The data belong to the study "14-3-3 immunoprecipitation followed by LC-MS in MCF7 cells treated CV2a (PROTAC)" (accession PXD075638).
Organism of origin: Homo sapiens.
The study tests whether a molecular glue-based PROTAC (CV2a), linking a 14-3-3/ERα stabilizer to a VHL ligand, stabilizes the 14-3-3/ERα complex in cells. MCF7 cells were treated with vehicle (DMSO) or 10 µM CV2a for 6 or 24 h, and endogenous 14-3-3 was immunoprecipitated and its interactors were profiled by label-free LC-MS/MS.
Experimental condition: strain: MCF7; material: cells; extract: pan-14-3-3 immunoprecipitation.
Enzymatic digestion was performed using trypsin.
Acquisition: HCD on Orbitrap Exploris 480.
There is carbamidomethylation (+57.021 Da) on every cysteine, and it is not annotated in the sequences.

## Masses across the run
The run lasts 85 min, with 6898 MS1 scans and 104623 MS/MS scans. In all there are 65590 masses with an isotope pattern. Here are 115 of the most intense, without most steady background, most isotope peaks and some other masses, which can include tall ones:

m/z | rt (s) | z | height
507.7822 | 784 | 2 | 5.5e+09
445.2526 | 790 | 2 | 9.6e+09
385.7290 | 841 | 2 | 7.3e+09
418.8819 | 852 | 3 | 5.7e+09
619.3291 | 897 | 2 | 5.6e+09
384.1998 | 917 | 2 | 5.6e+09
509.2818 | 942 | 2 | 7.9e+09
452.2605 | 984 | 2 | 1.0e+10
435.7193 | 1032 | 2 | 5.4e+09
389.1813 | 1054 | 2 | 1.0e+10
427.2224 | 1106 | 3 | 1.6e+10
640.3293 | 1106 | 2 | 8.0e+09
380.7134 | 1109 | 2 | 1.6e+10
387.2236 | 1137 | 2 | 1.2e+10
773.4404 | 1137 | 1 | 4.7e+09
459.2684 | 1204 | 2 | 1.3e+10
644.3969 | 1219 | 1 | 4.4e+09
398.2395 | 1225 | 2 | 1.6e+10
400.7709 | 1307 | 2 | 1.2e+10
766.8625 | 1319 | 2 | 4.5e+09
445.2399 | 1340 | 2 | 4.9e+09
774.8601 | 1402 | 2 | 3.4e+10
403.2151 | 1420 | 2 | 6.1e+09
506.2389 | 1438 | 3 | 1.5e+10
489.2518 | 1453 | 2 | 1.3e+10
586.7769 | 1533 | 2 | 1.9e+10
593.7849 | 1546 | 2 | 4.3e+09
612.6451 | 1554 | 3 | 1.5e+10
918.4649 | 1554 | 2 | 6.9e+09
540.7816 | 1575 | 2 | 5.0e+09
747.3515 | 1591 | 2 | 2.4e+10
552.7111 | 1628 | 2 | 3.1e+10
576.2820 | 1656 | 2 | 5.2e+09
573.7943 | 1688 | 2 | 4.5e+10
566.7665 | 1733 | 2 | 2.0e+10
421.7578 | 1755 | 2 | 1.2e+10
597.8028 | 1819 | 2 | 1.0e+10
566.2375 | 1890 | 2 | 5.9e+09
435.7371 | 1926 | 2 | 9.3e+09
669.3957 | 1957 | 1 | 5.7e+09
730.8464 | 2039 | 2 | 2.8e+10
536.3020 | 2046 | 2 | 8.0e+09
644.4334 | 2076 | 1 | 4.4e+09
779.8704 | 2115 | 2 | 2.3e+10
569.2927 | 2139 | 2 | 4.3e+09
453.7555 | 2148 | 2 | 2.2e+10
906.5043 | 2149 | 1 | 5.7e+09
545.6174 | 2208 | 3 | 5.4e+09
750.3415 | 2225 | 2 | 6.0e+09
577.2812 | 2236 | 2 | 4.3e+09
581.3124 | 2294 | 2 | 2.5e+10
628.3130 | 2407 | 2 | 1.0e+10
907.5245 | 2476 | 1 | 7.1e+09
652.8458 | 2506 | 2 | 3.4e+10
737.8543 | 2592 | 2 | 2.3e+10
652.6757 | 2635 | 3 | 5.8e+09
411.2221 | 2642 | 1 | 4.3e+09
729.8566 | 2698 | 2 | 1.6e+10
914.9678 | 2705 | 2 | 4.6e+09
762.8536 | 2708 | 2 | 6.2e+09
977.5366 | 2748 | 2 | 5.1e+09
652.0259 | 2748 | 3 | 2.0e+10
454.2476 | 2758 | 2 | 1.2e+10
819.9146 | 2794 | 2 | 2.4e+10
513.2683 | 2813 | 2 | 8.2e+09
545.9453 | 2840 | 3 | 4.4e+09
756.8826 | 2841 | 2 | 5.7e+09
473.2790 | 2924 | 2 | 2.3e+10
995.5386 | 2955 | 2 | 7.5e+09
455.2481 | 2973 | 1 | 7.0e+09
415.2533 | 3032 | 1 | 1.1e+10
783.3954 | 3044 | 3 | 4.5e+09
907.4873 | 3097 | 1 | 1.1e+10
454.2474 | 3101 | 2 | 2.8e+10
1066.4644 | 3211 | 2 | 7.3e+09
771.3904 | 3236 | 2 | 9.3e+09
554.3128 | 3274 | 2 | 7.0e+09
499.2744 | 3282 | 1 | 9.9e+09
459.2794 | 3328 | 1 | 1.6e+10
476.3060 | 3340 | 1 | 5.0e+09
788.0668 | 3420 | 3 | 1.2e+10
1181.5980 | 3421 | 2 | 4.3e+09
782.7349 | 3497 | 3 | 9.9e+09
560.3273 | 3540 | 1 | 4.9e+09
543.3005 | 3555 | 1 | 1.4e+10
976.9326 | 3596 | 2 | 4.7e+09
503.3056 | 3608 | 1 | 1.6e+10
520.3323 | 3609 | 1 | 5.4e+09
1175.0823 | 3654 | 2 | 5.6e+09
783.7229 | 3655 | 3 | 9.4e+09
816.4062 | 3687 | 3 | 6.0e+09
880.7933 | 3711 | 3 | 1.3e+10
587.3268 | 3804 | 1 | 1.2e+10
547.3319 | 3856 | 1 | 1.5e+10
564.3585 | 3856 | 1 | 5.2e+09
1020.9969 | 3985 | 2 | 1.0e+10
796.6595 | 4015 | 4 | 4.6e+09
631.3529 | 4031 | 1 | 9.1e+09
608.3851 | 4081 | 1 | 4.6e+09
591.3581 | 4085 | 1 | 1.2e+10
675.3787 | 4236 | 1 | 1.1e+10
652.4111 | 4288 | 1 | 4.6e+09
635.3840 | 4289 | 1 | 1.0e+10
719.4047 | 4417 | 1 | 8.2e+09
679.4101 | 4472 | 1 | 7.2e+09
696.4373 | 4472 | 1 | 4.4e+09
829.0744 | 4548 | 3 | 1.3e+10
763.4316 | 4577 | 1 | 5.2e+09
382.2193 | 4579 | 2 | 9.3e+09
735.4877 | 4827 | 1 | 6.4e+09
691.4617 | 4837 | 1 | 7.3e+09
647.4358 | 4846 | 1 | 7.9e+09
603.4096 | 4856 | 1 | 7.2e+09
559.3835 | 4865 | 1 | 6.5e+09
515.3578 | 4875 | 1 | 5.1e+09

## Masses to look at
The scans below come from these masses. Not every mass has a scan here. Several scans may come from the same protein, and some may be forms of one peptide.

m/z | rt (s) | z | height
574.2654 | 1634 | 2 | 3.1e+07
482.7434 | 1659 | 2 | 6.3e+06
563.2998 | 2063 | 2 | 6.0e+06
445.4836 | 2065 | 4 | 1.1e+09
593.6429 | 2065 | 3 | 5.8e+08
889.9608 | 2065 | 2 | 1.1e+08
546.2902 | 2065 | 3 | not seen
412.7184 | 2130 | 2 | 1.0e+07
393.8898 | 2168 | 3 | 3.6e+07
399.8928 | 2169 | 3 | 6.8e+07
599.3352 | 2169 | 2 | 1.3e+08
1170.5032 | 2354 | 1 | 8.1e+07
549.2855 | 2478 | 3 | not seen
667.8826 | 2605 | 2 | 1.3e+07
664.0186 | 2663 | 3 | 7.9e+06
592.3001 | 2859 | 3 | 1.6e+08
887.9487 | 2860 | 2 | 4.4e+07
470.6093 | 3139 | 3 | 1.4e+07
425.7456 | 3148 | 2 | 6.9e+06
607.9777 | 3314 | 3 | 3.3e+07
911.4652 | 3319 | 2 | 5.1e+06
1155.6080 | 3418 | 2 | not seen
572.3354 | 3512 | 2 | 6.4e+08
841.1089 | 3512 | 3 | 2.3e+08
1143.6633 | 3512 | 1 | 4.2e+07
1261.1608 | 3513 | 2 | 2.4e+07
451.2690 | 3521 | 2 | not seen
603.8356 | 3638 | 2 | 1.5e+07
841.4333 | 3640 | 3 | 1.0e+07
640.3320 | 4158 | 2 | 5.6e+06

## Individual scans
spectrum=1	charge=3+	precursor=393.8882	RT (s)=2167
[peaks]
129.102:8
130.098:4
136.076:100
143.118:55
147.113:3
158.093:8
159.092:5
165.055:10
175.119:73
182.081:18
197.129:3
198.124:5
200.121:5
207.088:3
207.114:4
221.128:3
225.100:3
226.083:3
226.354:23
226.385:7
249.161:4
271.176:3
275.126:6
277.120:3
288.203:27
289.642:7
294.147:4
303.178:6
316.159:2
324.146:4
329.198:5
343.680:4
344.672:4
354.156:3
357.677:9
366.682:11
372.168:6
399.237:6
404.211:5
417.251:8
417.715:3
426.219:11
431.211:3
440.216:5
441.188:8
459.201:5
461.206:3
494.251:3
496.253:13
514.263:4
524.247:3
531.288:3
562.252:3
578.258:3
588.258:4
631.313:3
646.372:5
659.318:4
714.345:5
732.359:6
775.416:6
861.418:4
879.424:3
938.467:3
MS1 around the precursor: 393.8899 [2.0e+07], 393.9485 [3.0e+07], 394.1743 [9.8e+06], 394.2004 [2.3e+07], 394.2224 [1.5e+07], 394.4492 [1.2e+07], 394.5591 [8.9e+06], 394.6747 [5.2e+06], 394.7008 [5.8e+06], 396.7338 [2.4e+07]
Peak identities:
ion	m/z
imm(Y)	136.076
y1-NH3	158.093
y1	175.119
y3-NH3++	200.121
y2	303.178
y3-NH3	399.237
y5	646.372
y6	775.416
y7	938.467
Putative peptide: KIYEFT[-18.0106]LQR
Confidence in the match: 80%
Close rivals: KIYE[-18.0106]FTLQR (5%)
These differ only in where the modification sits.

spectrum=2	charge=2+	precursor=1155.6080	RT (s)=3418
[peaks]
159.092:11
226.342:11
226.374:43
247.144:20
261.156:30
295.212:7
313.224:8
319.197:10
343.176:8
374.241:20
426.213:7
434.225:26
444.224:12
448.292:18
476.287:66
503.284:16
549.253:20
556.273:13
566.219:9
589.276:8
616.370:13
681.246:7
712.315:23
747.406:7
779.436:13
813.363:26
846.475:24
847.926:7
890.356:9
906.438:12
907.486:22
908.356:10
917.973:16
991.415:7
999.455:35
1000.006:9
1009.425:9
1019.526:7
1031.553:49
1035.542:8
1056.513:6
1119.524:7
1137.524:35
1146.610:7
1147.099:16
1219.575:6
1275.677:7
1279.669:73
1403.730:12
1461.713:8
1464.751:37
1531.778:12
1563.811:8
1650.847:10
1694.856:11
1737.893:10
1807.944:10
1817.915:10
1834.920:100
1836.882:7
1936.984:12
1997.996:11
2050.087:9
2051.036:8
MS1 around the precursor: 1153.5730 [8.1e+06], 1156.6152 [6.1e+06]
Peak identities:
ion	m/z
y2	261.156
b3-H2O	295.212
b3	313.224
y3	374.241
a4	448.292
b4	476.287
y4	503.284
PSSVGQ internal	556.273
y5	616.370
b7	747.406
y6	779.436
b8	846.475
b16++	847.926
y8	907.486
y17++	917.973
b10	1031.553
y9	1035.542
parent-H2O++	1146.610
parent-NH3++	1147.099
b12	1275.677
y11	1279.669
b13	1403.730
y13	1464.751
b15	1531.778
y14	1563.811
y15	1650.847
b16	1694.856
y16	1737.893
b17	1807.944
y17-NH3	1817.915
y17	1834.920
b18	1936.984
y18	1997.996
b19	2050.087
Putative peptide: KALYPSSVGQPFQGAYLEINK
Confidence in the match: 99%

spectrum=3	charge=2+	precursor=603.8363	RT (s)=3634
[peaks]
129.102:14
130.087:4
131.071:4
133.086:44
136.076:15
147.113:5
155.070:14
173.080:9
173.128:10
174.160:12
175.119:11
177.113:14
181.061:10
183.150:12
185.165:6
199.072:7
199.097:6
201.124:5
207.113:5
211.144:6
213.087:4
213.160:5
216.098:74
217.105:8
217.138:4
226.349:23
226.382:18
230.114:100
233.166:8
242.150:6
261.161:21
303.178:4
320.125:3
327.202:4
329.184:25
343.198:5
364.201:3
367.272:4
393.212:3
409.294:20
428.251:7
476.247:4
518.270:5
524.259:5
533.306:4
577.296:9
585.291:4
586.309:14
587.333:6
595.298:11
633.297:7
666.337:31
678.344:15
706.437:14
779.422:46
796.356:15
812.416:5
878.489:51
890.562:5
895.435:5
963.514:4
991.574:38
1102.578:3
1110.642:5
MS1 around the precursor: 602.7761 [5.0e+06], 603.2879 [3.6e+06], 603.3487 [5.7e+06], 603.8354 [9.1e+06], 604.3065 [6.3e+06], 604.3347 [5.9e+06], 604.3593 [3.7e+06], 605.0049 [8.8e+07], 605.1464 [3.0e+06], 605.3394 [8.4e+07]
Peak identities:
ion	m/z
imm(Y)	136.076
y1	175.119
b2-NH3	199.072
b2	216.098
b2 13C	217.105
b3	329.184
b4	428.251
y3	524.259
y4	595.298
y5	666.337
y6	779.422
y7	878.489
y8	991.574
Putative peptide: SQIVIAAWYR
Confidence in the match: 99%

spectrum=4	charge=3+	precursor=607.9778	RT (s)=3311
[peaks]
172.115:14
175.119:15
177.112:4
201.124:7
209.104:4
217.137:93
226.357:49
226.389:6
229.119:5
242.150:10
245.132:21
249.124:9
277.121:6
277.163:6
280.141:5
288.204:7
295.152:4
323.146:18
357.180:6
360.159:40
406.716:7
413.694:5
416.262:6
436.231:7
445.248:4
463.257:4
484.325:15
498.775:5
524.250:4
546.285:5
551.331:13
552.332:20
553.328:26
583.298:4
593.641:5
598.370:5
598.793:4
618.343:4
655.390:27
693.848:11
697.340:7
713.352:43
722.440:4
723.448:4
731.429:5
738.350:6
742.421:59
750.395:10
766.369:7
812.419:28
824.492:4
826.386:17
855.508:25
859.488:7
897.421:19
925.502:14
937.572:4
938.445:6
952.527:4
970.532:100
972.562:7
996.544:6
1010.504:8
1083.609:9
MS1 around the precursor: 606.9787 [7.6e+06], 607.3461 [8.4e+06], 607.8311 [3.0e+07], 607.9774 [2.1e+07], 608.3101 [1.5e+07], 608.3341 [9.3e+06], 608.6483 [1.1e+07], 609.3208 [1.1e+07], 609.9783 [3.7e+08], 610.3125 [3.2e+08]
Peak identities:
ion	m/z
y1	175.119
y4++	277.163
y2	288.204
a3	295.152
b3	323.146
y5++	357.180
y6++	406.716
b7++	413.694
y3	416.262
b4	436.231
y7++	463.257
y8++	498.775
b10-H2O++	546.285
y4	553.328
b5	583.298
y11++	693.848
b6	697.340
y5	713.352
y12++	750.395
y6	812.419
b7	826.386
b8	897.421
y7	925.502
y8	996.544
b9	1010.504
Putative peptide: [+43.0058]-AAHIFNEALVCHQIR
Confidence in the match: 70%
Close rivals: something else (30%)

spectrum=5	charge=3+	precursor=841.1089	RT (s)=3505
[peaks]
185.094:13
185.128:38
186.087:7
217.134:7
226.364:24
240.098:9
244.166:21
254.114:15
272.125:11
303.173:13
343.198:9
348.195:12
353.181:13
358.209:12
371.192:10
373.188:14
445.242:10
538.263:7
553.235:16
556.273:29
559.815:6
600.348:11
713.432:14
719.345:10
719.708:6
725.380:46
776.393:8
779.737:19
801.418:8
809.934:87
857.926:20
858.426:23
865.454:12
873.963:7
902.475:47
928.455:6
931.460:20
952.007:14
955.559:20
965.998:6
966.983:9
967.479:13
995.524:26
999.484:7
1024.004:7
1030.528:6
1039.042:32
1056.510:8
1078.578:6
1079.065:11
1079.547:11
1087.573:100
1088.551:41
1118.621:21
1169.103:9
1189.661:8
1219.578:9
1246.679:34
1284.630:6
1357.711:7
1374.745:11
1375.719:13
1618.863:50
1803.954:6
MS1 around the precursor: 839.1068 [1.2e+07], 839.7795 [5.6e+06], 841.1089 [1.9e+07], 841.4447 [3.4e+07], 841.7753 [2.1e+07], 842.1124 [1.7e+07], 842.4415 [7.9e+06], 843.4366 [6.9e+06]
Peak identities:
ion	m/z
PS internal	185.094
b2	185.128
GQ internal	186.087
y2	244.166
PSS-H2O internal	254.114
PSS internal	272.125
b3	348.195
y3	358.209
PSSV internal	371.192
QPF internal	373.188
b4	445.242
PSSVGQ internal	556.273
y9++	559.815
y5	600.348
y6	713.432
y20+++	725.380
y21+++	779.737
y14-NH3++	801.418
y14++	809.934
y15-NH3++	865.454
y15++	873.963
y16++	902.475
y17++	952.007
y8	955.559
y18++	995.524
y19-NH3++	1030.528
y19++	1039.042
y20-NH3++	1079.065
y20++	1087.573
y9	1118.621
y21++	1169.103
y10	1189.661
y11	1246.679
y12-NH3	1357.711
y12	1374.745
y14	1618.863
y16	1803.954
Putative peptide: ALYPSSVGQPFQGAYLEINKNPK
Confidence in the match: 99%

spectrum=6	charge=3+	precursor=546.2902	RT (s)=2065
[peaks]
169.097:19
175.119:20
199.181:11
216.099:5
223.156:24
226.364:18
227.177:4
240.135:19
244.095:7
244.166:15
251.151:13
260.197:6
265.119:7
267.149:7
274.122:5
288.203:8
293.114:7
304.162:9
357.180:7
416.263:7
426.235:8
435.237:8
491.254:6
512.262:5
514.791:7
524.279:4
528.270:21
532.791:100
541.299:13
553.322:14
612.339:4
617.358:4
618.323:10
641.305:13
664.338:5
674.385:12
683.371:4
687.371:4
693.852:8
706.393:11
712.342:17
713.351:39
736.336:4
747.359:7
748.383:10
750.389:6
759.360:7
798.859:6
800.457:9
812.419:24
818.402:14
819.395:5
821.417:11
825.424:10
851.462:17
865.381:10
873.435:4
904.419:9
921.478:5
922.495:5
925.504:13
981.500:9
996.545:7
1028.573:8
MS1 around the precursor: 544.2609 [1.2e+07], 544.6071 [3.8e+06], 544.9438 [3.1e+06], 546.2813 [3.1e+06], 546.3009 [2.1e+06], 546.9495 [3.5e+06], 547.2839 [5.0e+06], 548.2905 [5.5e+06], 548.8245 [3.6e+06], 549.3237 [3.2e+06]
Peak identities:
ion	m/z
y1	175.119
a2	223.156
b2	251.151
y2	288.203
y5++	357.180
y3	416.263
b4	512.262
y4	553.322
b5	641.305
y11++	693.852
b6	712.342
y5	713.351
y12++	750.389
y6	812.419
b7	825.424
y7	925.504
y8	996.545
Putative peptide: HIFNEALVCHQIR
Confidence in the match: 90%

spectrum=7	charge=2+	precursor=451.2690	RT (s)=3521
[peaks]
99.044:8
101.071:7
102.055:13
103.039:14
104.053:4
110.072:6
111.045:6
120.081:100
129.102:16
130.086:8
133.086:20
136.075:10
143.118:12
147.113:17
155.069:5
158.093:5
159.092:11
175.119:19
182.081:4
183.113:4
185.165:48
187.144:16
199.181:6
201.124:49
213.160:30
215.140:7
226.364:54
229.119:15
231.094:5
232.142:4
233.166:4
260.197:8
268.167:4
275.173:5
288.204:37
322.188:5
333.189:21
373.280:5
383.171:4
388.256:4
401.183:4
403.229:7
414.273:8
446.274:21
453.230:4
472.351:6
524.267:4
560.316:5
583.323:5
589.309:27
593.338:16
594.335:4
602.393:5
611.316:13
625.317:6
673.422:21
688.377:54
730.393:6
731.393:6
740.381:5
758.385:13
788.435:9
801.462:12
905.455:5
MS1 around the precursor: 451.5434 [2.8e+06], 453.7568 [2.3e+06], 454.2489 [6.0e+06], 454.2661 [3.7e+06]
Peak identities:
ion	m/z
y1-NH3	158.093
imm(W)	159.092
y1	175.119
a2	185.165
b2	213.160
y2	288.204
VWD internal	401.183
y3	403.229
y4	589.309
y5	688.377
y6	801.462
Putative peptide: VLVWDLR via the M+1 peak
Confidence in the match: 90%

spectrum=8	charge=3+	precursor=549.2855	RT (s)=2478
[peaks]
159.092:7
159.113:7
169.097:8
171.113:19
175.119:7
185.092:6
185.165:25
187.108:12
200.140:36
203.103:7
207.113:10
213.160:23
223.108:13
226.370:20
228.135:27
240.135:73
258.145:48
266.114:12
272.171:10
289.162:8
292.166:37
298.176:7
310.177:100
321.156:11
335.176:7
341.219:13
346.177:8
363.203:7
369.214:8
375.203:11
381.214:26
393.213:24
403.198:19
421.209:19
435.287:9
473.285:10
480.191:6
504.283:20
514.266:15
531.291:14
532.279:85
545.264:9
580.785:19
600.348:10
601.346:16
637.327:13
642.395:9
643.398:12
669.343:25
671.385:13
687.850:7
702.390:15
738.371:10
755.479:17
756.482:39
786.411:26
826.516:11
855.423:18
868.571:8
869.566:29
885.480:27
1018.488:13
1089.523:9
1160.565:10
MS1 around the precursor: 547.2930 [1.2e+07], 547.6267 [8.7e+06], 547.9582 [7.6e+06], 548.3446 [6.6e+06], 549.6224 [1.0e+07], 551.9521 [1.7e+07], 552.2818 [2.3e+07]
Peak identities:
ion	m/z
imm(W)	159.092
b2	171.113
y1	175.119
y6++	335.176
y5	532.279
y9++	545.264
y10++	580.785
y11++	637.327
y6	669.343
y12++	687.850
y13++	738.371
y7	855.423
y8	1018.488
y9	1089.523
y10	1160.565
Putative peptide: AVTTIAAYWHGTQAR
Confidence in the match: 99%

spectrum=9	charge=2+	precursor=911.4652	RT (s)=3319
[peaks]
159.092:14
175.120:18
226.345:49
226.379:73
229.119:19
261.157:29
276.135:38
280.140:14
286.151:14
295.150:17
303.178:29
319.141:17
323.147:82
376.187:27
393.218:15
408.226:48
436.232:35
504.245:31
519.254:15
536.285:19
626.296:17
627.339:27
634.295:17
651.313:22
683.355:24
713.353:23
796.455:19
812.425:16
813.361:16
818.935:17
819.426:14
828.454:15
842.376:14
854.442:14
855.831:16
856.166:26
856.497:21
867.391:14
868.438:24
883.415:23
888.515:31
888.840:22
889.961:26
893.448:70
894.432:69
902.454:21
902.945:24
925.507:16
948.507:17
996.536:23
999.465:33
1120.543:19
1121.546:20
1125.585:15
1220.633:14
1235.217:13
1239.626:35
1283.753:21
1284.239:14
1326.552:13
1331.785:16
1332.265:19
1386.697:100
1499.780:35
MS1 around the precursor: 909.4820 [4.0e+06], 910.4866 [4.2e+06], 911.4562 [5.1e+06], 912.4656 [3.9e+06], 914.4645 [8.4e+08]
Against scan 6, this peptide measures about 185.07 Da heavier. The peaks in common include scan 6's y1, y5, y6, y7 and y8.
Peak identities:
ion	m/z
y1	175.120
a3	295.150
b3	323.147
b4	436.232
IFNE internal	504.245
b11-H2O++	626.296
y5	713.353
y6	812.425
y14++	854.442
parent-H2O++	902.454
parent-NH3++	902.945
y7	925.507
y8	996.536
y9	1125.585
y10	1239.626
y11	1386.697
y12	1499.780
Putative peptide: [+43.0058]-AAHIFNEALVCHQIR
Confidence in the match: 85%
Close rivals: something else (15%)

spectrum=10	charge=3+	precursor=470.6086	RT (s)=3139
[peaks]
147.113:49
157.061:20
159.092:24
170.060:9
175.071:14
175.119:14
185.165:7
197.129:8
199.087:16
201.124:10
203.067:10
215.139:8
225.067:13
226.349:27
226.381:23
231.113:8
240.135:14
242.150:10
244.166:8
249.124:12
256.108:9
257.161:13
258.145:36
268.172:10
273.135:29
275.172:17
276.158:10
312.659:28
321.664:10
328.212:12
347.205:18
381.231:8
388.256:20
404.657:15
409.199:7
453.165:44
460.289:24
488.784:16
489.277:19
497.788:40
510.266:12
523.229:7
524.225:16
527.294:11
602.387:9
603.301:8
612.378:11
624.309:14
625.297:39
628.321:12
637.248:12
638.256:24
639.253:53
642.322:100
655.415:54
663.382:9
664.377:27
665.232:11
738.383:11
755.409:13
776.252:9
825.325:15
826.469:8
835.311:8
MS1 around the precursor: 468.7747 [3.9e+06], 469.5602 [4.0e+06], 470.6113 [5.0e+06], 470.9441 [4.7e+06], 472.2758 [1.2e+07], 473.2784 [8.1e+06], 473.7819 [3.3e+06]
Peak identities: none
Putative peptide: unknown

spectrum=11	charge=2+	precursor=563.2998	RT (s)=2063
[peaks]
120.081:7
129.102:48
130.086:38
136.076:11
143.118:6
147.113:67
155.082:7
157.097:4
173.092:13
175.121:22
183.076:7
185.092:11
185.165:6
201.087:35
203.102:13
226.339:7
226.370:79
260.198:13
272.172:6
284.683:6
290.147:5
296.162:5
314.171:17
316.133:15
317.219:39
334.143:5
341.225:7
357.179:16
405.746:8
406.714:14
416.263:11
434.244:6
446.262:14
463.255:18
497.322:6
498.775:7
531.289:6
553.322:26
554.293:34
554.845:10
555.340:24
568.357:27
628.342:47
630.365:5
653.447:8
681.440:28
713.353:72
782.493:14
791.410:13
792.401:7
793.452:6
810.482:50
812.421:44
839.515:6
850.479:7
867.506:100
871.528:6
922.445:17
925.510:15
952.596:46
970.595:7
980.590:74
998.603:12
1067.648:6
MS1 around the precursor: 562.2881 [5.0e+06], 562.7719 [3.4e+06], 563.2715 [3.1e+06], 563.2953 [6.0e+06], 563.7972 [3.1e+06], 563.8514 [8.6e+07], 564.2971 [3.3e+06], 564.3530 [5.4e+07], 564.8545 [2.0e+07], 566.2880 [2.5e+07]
Compared with scan 6, this peptide measures about 511.26 Da lighter. Recurring here: scan 6's y1, y3, y4, y5, y5++, y6 and y7.
Peak identities:
ion	m/z
a2	173.092
y1	175.121
b2-H2O	183.076
b2	201.087
b3-H2O	296.162
b3	314.171
y5++	357.179
y6++	406.714
y3	416.263
y7++	463.255
y8++	498.775
y4	553.322
parent-H2O++	554.293
y5	713.353
y6	812.421
y7	925.510
Putative peptide: EALVCHQIR
Confidence in the match: 90%

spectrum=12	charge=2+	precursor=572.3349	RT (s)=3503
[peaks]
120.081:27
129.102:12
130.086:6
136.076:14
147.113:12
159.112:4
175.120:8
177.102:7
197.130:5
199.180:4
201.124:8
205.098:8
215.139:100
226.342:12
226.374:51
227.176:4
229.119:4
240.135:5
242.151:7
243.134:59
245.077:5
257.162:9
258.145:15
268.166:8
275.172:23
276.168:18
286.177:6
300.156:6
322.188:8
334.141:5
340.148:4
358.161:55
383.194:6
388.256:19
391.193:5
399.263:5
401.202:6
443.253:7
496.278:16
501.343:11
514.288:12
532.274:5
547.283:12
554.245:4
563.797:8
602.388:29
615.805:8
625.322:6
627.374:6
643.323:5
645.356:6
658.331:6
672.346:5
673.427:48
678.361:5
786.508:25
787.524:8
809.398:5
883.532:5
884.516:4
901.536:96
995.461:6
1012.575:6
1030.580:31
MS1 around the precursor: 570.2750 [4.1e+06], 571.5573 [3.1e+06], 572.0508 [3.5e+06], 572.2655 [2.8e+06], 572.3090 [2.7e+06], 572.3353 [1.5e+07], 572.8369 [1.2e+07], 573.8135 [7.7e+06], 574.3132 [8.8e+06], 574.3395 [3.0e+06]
Peak identities:
ion	m/z
y1-H2O	129.102
y1-NH3	130.086
y1	147.113
LI-CO internal	199.180
DL-CO internal	201.124
a2	215.139
LI internal	227.176
DL internal	229.119
IQ internal	242.151
b2	243.134
ED internal	245.077
y2-H2O	257.162
y2-NH3	258.145
LAT-H2O internal	268.166
y2	275.172
LAT internal	286.177
DLA internal	300.156
b3-H2O	340.148
b3	358.161
y3	388.256
LATL internal	399.263
DLAT internal	401.202
y4	501.343
y5	602.388
b6-H2O	625.322
y6	673.427
y7	786.508
y8-H2O	883.532
y8-NH3	884.516
y8	901.536
y9-H2O	1012.575
y9	1030.580
Putative peptide: LEDLATLIQK
Confidence in the match: 99%
Likely interfering peptide: FGEMQLDFR/2 at m/z 571.77, with y1 175.120, b2 205.098, y2 322.188, b3 334.141, y5 678.361, y6 809.398, y8 995.461

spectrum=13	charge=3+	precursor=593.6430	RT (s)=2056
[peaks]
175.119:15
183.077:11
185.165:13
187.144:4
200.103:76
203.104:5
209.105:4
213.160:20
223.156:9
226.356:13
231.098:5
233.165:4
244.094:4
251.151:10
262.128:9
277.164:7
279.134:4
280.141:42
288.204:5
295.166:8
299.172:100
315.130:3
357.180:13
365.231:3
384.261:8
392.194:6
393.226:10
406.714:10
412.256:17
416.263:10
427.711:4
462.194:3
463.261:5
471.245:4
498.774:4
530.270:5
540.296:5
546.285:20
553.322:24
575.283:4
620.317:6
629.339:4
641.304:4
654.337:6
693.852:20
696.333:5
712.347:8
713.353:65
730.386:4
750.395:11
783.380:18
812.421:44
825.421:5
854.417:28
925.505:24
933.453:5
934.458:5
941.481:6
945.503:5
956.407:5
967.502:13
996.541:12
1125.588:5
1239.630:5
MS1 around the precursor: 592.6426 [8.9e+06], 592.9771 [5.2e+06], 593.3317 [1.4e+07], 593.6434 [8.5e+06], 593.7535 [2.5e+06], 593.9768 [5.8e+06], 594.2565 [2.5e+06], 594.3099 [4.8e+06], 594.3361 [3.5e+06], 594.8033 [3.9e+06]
Against scan 9, the neutral mass is about 43.01 Da lighter. Shared peaks include scan 9's y1, y5, y6, y7, y8, y9 and y10. Moved by the same mass: scan 9's b3 to 280.141, b4 to 393.226.
Peak identities:
ion	m/z
y1	175.119
LV-CO internal	185.165
AH internal	209.105
LV internal	213.160
HI-CO internal	223.156
NE internal	244.094
HI internal	251.151
b3-H2O	262.128
y4++	277.164
b3	280.141
y2	288.204
NEA internal	315.130
y5++	357.180
a4	365.231
b7++	392.194
b4	393.226
y6++	406.714
y3	416.263
b8++	427.711
y7++	463.261
y8++	498.774
b5	540.296
y13+++	546.285
y4	553.322
y10++	620.317
b6	654.337
y11++	693.852
y5-NH3	696.333
y5	713.353
y12++	750.395
b7	783.380
y6	812.421
b8	854.417
y7	925.505
b9	967.502
y8	996.541
y9	1125.588
y10	1239.630
Putative peptide: AAHIFNEALVCHQIR
Confidence in the match: 99%
Likely interfering peptide: RSTQGVTLTDLQEAEK/3 at m/z 592.64, with b5 530.270, b6 629.339, b7 730.386, y8 933.453

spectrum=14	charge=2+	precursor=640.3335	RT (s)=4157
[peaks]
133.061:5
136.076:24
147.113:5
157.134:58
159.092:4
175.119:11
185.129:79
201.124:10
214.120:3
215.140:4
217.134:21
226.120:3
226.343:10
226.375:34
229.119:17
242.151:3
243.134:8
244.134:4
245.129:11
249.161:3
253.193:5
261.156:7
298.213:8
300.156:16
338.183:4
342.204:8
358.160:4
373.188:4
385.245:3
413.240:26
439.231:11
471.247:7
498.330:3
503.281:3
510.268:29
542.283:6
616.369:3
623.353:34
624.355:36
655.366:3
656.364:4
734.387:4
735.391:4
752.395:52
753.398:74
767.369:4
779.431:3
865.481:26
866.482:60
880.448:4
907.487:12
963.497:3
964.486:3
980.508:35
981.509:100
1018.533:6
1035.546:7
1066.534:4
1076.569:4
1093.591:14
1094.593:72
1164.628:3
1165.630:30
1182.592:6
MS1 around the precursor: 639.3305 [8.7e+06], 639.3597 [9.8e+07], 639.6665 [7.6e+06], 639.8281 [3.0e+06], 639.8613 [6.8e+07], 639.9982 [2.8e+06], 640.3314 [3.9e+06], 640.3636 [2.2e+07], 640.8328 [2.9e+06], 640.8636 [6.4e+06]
Relative to scan 2, the neutral mass is about 1030.55 Da lighter. The peaks in common include that scan's y2, y4, y5, y6, y8 and y9. Moved by the same mass: scan 2's b12 to 245.129 (b2 here), b13 to 373.188 (b3 here).
Peak identities:
ion	m/z
imm(Y)	136.076
y1	147.113
a2	217.134
b2	245.129
y2	261.156
b3	373.188
y4	503.281
y5	616.369
y6	779.431
y8	907.487
y9-NH3	1018.533
y9	1035.546
Putative peptide: PFQGAYLEINK
Confidence in the match: 80%
Close rivals: something else (20%)

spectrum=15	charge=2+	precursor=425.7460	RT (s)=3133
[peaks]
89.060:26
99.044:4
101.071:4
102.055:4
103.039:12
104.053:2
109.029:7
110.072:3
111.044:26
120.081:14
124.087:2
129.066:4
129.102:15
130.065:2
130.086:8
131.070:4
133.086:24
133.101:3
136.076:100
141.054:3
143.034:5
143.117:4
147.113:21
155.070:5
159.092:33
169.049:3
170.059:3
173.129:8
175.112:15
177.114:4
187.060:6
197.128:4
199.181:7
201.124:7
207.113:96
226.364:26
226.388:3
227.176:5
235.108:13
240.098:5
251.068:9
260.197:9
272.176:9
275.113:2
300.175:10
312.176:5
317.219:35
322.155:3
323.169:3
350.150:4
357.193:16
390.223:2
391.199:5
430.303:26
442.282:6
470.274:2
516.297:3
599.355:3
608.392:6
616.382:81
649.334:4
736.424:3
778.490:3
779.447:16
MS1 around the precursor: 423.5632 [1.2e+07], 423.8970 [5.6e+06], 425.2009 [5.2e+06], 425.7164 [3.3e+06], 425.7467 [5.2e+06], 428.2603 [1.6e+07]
Peak identities:
ion	m/z
y1-H2O	129.102
y1-NH3	130.086
imm(Y)	136.076
y1	147.113
imm(W)	159.092
a2	207.113
b2	235.108
y2	260.197
y3	317.219
YW-CO internal	322.155
YW internal	350.150
WLG internal	357.193
y6++	390.223
y4	430.303
WLGL internal	470.274
y5-NH3	599.355
y5	616.382
y6	779.447
Putative peptide: AYWLGLK
Confidence in the match: 99%

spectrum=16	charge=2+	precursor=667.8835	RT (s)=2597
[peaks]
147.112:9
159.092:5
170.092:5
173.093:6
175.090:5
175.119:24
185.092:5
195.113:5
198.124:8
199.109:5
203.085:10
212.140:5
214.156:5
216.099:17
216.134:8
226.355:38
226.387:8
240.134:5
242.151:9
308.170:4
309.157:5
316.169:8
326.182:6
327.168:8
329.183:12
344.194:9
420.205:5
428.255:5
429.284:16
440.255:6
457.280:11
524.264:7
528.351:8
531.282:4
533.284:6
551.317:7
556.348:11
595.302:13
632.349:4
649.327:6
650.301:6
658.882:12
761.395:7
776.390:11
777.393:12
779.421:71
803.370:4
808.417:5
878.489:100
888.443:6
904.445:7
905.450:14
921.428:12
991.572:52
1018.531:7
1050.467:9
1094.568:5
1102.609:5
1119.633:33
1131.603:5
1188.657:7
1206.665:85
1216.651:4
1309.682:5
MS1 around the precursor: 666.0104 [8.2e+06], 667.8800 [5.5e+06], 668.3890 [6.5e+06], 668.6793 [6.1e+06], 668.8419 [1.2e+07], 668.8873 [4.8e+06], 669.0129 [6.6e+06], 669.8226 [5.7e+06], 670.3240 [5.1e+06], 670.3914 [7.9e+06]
Compared with scan 3, the neutral mass is about 128.09 Da heavier. Shared peaks include that scan's y1, y3, y4, y6, y7 and y8. Moved by the same mass: that scan's b2 to 344.194 (b3 here), b3 to 457.280 (b4 here), b4 to 556.348 (b5 here).
Peak identities:
ion	m/z
imm(W)	159.092
y1	175.119
b2-H2O	198.124
b2-NH3	199.109
QI-CO internal	214.156
SQ internal	216.099
b2	216.134
QI internal	242.151
b3-H2O	326.182
b3-NH3	327.168
SQI internal	329.183
b3	344.194
a4	429.284
b4-NH3	440.255
b4	457.280
y3	524.264
a5	528.351
b5	556.348
y4	595.302
parent-H2O++	658.882
y6	779.421
y7	878.489
y8	991.572
y9-NH3	1102.609
y9	1119.633
y10-H2O	1188.657
y10	1206.665
Putative peptide: KSQIVIAAWYR
Confidence in the match: 99%

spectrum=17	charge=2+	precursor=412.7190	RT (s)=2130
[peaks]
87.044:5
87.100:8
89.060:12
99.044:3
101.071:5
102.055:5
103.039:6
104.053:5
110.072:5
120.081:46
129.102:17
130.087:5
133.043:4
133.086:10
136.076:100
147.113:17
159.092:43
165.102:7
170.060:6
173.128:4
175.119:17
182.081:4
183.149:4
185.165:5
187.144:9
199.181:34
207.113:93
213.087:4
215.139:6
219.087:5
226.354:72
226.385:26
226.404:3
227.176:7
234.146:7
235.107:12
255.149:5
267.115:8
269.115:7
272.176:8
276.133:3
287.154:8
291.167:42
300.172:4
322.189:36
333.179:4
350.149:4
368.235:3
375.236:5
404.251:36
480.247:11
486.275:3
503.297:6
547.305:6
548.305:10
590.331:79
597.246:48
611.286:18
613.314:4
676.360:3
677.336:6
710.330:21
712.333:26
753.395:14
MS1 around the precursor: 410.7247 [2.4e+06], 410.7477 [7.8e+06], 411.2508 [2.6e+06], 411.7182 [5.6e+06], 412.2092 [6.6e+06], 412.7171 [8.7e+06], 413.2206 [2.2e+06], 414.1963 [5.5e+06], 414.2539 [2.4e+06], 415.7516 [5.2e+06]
Peak identities:
ion	m/z
y1-H2O	129.102
y1-NH3	130.087
imm(Y)	136.076
y1	147.113
imm(W)	159.092
a2	207.113
y2	234.146
b2	235.107
WL-CO internal	272.176
y5-NH3++	287.154
y3	291.167
WL internal	300.172
YW internal	350.149
y4	404.251
y5	590.331
y6	753.395
Putative peptide: AYWLGSK
Confidence in the match: 99%

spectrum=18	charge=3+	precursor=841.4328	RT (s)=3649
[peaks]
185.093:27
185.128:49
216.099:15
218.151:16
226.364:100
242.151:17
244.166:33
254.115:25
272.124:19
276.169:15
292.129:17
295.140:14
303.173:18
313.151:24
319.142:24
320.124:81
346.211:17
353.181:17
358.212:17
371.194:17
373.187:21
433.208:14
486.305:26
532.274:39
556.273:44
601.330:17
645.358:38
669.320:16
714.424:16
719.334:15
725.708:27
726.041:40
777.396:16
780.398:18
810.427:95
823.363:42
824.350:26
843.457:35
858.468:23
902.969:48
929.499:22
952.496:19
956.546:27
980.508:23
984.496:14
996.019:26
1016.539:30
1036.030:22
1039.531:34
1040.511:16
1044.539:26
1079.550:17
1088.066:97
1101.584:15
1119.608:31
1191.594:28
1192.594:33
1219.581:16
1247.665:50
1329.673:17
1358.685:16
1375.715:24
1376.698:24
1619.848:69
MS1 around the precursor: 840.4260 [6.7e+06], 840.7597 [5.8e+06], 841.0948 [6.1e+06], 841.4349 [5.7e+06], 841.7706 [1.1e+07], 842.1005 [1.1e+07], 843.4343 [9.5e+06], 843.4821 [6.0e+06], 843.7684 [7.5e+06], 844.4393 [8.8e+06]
Against scan 5, this peptide measures about 0.97 Da heavier. Shared peaks include that scan's b2, y2 and y3. Moved by the same mass: scan 5's y5 to 601.330, y8 to 956.546, y9 to 1119.608, y11 to 1247.665, y12 to 1375.715.
Peak identities:
ion	m/z
PS internal	185.093
b2	185.128
y2	244.166
PSS-H2O internal	254.115
PSS internal	272.124
GAY internal	292.129
y3	358.212
PSSV internal	371.194
QPF internal	373.187
y4	486.305
b5	532.274
PSSVGQ internal	556.273
y5	601.330
y6	714.424
y20+++	725.708
y20+++ 13C	726.041
y14++	810.427
y7	843.457
y16++	902.969
y17++	952.496
y8	956.546
y18++	996.019
y19++	1039.531
y20-NH3++	1079.550
y20++	1088.066
y9-H2O	1101.584
y9	1119.608
y11	1247.665
y12-NH3	1358.685
y12	1375.715
y14	1619.848
Putative peptide: ALYPSSVGQPFQGAYLEIN[+0.9840]KNPK
Confidence in the match: 99%

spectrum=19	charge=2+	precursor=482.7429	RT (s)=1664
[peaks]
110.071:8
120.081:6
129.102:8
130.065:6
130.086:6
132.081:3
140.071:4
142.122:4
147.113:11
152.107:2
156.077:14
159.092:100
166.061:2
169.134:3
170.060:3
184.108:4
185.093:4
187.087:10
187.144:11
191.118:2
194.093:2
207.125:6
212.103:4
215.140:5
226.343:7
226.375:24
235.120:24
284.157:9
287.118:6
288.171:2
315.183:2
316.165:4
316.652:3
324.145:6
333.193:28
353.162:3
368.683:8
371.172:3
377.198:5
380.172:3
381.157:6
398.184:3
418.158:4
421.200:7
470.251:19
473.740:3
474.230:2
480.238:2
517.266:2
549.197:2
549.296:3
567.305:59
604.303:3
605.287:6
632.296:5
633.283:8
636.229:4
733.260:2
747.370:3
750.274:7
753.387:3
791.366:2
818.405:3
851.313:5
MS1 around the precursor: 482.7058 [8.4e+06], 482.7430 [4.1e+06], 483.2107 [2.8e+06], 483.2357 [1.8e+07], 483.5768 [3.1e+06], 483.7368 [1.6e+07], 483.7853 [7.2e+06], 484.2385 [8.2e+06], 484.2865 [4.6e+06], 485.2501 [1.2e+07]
Peak identities:
ion	m/z
imm(H)	110.071
y1-H2O	129.102
y1-NH3	130.086
y1	147.113
imm(W)	159.092
a2	184.108
b2-H2O	194.093
PH-CO internal	207.125
b2	212.103
PH internal	235.120
y4++	284.157
y2-H2O	315.183
y2-NH3	316.165
b5++	316.652
HW internal	324.145
y2	333.193
y5-NH3++	368.683
y5++	377.198
b3-H2O	380.172
b3-NH3	381.157
b3	398.184
WPH internal	421.200
y3	470.251
parent-H2O++	473.740
parent-NH3++	474.230
y4-H2O	549.296
y4	567.305
a5	604.303
b5	632.296
y5	753.387
y6-H2O	818.405
Putative peptide: QT[-18.0106]WPHWK
Confidence in the match: 90%

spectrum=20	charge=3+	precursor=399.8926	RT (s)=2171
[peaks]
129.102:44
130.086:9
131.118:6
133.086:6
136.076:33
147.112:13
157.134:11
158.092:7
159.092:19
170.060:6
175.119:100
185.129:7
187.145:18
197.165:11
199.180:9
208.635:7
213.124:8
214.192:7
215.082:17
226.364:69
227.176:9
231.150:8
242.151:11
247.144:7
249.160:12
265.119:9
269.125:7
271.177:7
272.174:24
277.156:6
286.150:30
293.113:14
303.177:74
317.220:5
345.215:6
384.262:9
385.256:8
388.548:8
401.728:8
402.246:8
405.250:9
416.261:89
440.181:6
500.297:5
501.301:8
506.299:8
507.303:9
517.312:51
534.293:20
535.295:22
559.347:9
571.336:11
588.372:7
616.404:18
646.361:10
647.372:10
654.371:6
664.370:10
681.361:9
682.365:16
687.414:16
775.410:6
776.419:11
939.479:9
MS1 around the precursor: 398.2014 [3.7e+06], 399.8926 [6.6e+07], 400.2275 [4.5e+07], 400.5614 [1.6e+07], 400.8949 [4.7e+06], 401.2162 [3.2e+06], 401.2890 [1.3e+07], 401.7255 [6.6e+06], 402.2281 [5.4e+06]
Peak identities:
ion	m/z
imm(Y)	136.076
y1-NH3	158.092
y1	175.119
y3++	208.635
a2	214.192
LQ internal	242.151
IY-CO internal	249.160
YE-CO internal	265.119
IY internal	277.156
y2-NH3	286.150
YE internal	293.113
y2	303.177
b3	405.250
y3	416.261
YEF internal	440.181
a4	506.299
y4	517.312
b4	534.293
y5-H2O	646.361
b5	681.361
y6-H2O	775.410
Putative peptide: KIYEFTLQR
Confidence in the match: 99%

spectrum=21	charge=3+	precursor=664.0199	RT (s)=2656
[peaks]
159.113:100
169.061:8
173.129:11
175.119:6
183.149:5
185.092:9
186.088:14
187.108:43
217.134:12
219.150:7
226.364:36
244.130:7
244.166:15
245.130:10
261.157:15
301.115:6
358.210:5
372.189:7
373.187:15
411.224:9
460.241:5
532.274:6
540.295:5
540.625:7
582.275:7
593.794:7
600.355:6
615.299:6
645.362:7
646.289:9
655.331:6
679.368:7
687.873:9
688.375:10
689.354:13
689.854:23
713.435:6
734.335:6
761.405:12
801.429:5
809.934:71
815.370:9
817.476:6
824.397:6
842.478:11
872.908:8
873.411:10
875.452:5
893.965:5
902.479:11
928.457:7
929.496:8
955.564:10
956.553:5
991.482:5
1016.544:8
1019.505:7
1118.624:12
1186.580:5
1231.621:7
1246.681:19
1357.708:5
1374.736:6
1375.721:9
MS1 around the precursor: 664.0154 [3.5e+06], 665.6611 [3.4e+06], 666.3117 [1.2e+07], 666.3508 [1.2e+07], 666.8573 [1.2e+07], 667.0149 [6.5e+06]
Against scan 5, the neutral mass is about 531.27 Da lighter. Shared peaks include scan 5's y5, y6, y8, y9, y11, y12, y14++ and y16++.
Peak identities:
ion	m/z
a2	159.113
GQ internal	186.088
b2	187.108
PF-CO internal	217.134
b3	244.130
y2	244.166
PF internal	245.130
y3	358.210
b4	372.189
QPF internal	373.187
y5	600.355
y12-NH3++	679.368
y12++	687.873
y12++ 13C	688.375
y6	713.435
y13++	761.405
y14-NH3++	801.429
y14++	809.934
y7	842.478
y16-NH3++	893.965
y16++	902.479
y8	955.564
y9	1118.624
y11	1246.681
y12-NH3	1357.708
y12	1374.736
Putative peptide: SVGQPFQGAYLEINKNPK
Confidence in the match: 99%

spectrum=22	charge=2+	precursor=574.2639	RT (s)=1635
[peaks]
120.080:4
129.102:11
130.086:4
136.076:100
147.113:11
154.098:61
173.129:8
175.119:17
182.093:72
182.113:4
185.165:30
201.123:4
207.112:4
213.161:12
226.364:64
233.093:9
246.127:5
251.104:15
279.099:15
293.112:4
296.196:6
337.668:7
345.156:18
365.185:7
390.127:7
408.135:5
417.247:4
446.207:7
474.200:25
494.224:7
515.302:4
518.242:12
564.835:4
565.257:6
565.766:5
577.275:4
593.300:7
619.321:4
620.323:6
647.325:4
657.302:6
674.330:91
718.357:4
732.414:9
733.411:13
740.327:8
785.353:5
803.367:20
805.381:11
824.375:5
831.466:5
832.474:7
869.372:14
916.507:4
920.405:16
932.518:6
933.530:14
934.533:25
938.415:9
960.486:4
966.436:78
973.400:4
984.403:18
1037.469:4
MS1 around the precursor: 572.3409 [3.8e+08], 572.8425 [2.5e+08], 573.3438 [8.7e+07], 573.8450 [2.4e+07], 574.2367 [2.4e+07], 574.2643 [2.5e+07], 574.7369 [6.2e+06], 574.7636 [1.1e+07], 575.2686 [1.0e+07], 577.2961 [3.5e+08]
Peak identities: none
Putative peptide: no peptide assigned

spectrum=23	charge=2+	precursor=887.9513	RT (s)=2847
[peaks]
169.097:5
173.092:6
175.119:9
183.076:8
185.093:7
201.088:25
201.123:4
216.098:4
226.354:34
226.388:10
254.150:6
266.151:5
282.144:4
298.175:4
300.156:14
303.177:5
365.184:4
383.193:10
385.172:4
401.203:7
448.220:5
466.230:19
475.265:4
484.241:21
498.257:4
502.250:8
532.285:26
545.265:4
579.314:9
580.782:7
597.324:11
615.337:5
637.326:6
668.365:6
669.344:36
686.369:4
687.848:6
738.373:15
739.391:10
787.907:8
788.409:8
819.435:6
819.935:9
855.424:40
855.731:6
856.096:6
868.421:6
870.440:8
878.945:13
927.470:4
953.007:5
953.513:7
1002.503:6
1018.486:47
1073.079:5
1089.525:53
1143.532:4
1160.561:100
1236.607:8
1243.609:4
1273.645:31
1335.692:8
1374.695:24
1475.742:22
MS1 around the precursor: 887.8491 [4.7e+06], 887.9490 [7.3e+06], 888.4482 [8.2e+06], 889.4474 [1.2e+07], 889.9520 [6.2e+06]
Relative to scan 8, this peptide measures about 129.05 Da heavier. The peaks in common include scan 8's y8, y9, y9++, y10, y10++, y11++, y12++ and y13++.
Peak identities:
ion	m/z
a2	173.092
y1	175.119
b2-H2O	183.076
b2	201.088
VT internal	201.123
b3-H2O	282.144
b3	300.156
b4-H2O	383.193
b4	401.203
y4	475.265
b5-H2O	484.241
b5	502.250
y5	532.285
y9++	545.265
y10++	580.782
b6-H2O	597.324
b6	615.337
y11++	637.326
b7-H2O	668.365
y6	669.344
b7	686.369
y12++	687.848
y13++	738.373
b8-H2O	739.391
y14++	787.907
y14++ 13C	788.409
y7	855.424
parent-H2O++	878.945
y8	1018.486
y9	1089.525
y10-NH3	1143.532
y10	1160.561
b11	1243.609
y11	1273.645
y12	1374.695
y13	1475.742
Putative peptide: EAVTTIAAYWHGTQAR
Confidence in the match: 99%

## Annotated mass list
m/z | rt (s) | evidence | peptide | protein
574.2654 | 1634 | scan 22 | unknown | -
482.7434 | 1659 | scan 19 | QT[-18.0106]WPHWK | MYO1B
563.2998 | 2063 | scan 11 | EALVCHQIR | MYO1B
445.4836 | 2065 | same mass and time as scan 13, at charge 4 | AAHIFNEALVCHQIR | MYO1B
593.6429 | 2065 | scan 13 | AAHIFNEALVCHQIR | MYO1B
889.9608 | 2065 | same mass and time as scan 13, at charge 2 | AAHIFNEALVCHQIR | MYO1B
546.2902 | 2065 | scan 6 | HIFNEALVCHQIR | MYO1B
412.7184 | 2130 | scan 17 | AYWLGSK | MYO1B
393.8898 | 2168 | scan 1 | KIYEFT[-18.0106]LQR (site uncertain) | MYO1B
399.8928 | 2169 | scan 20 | KIYEFTLQR | MYO1B
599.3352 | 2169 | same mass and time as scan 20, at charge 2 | KIYEFTLQR | MYO1B
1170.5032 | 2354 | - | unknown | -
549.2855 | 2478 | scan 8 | AVTTIAAYWHGTQAR | MYO1B
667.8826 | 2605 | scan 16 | KSQIVIAAWYR | MYO1B
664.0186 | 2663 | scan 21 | SVGQPFQGAYLEINKNPK | MYO1B
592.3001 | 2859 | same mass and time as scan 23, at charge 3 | EAVTTIAAYWHGTQAR | MYO1B
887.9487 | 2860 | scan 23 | EAVTTIAAYWHGTQAR | MYO1B
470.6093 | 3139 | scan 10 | unknown | -
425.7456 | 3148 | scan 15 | AYWLGLK | MYO1B
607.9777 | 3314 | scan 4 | [+43.0058]-AAHIFNEALVCHQIR (uncertain) | MYO1B, if the peptide is right
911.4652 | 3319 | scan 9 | [+43.0058]-AAHIFNEALVCHQIR | MYO1B
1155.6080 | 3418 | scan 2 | KALYPSSVGQPFQGAYLEINK | MYO1B
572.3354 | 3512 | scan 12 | LEDLATLIQK | MYO1B
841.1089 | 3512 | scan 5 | ALYPSSVGQPFQGAYLEINKNPK | MYO1B
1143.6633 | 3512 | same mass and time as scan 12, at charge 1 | LEDLATLIQK | MYO1B
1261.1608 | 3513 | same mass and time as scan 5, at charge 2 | ALYPSSVGQPFQGAYLEINKNPK | MYO1B
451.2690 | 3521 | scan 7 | VLVWDLR via the M+1 peak | -
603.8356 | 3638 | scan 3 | SQIVIAAWYR | MYO1B
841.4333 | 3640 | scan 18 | ALYPSSVGQPFQGAYLEIN[+0.9840]KNPK | MYO1B
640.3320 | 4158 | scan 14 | PFQGAYLEINK (uncertain) | MYO1B, if the peptide is right

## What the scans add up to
- Scans 1, 2, 3, 5, 6, 8, 9, 11, 12, 13, 15, 16, 17, 18, 19, 20, 21 and 23: 15 peptides of Unconventional myosin-Ib (MYO1B, O43795). These scans cover residues 603-617, 651-657, 704-713, 729-739, 781-796, 817-823, 846-852, 868-876 and 952-975 of its 1136 residues. Scans 4 and 14 may belong here too.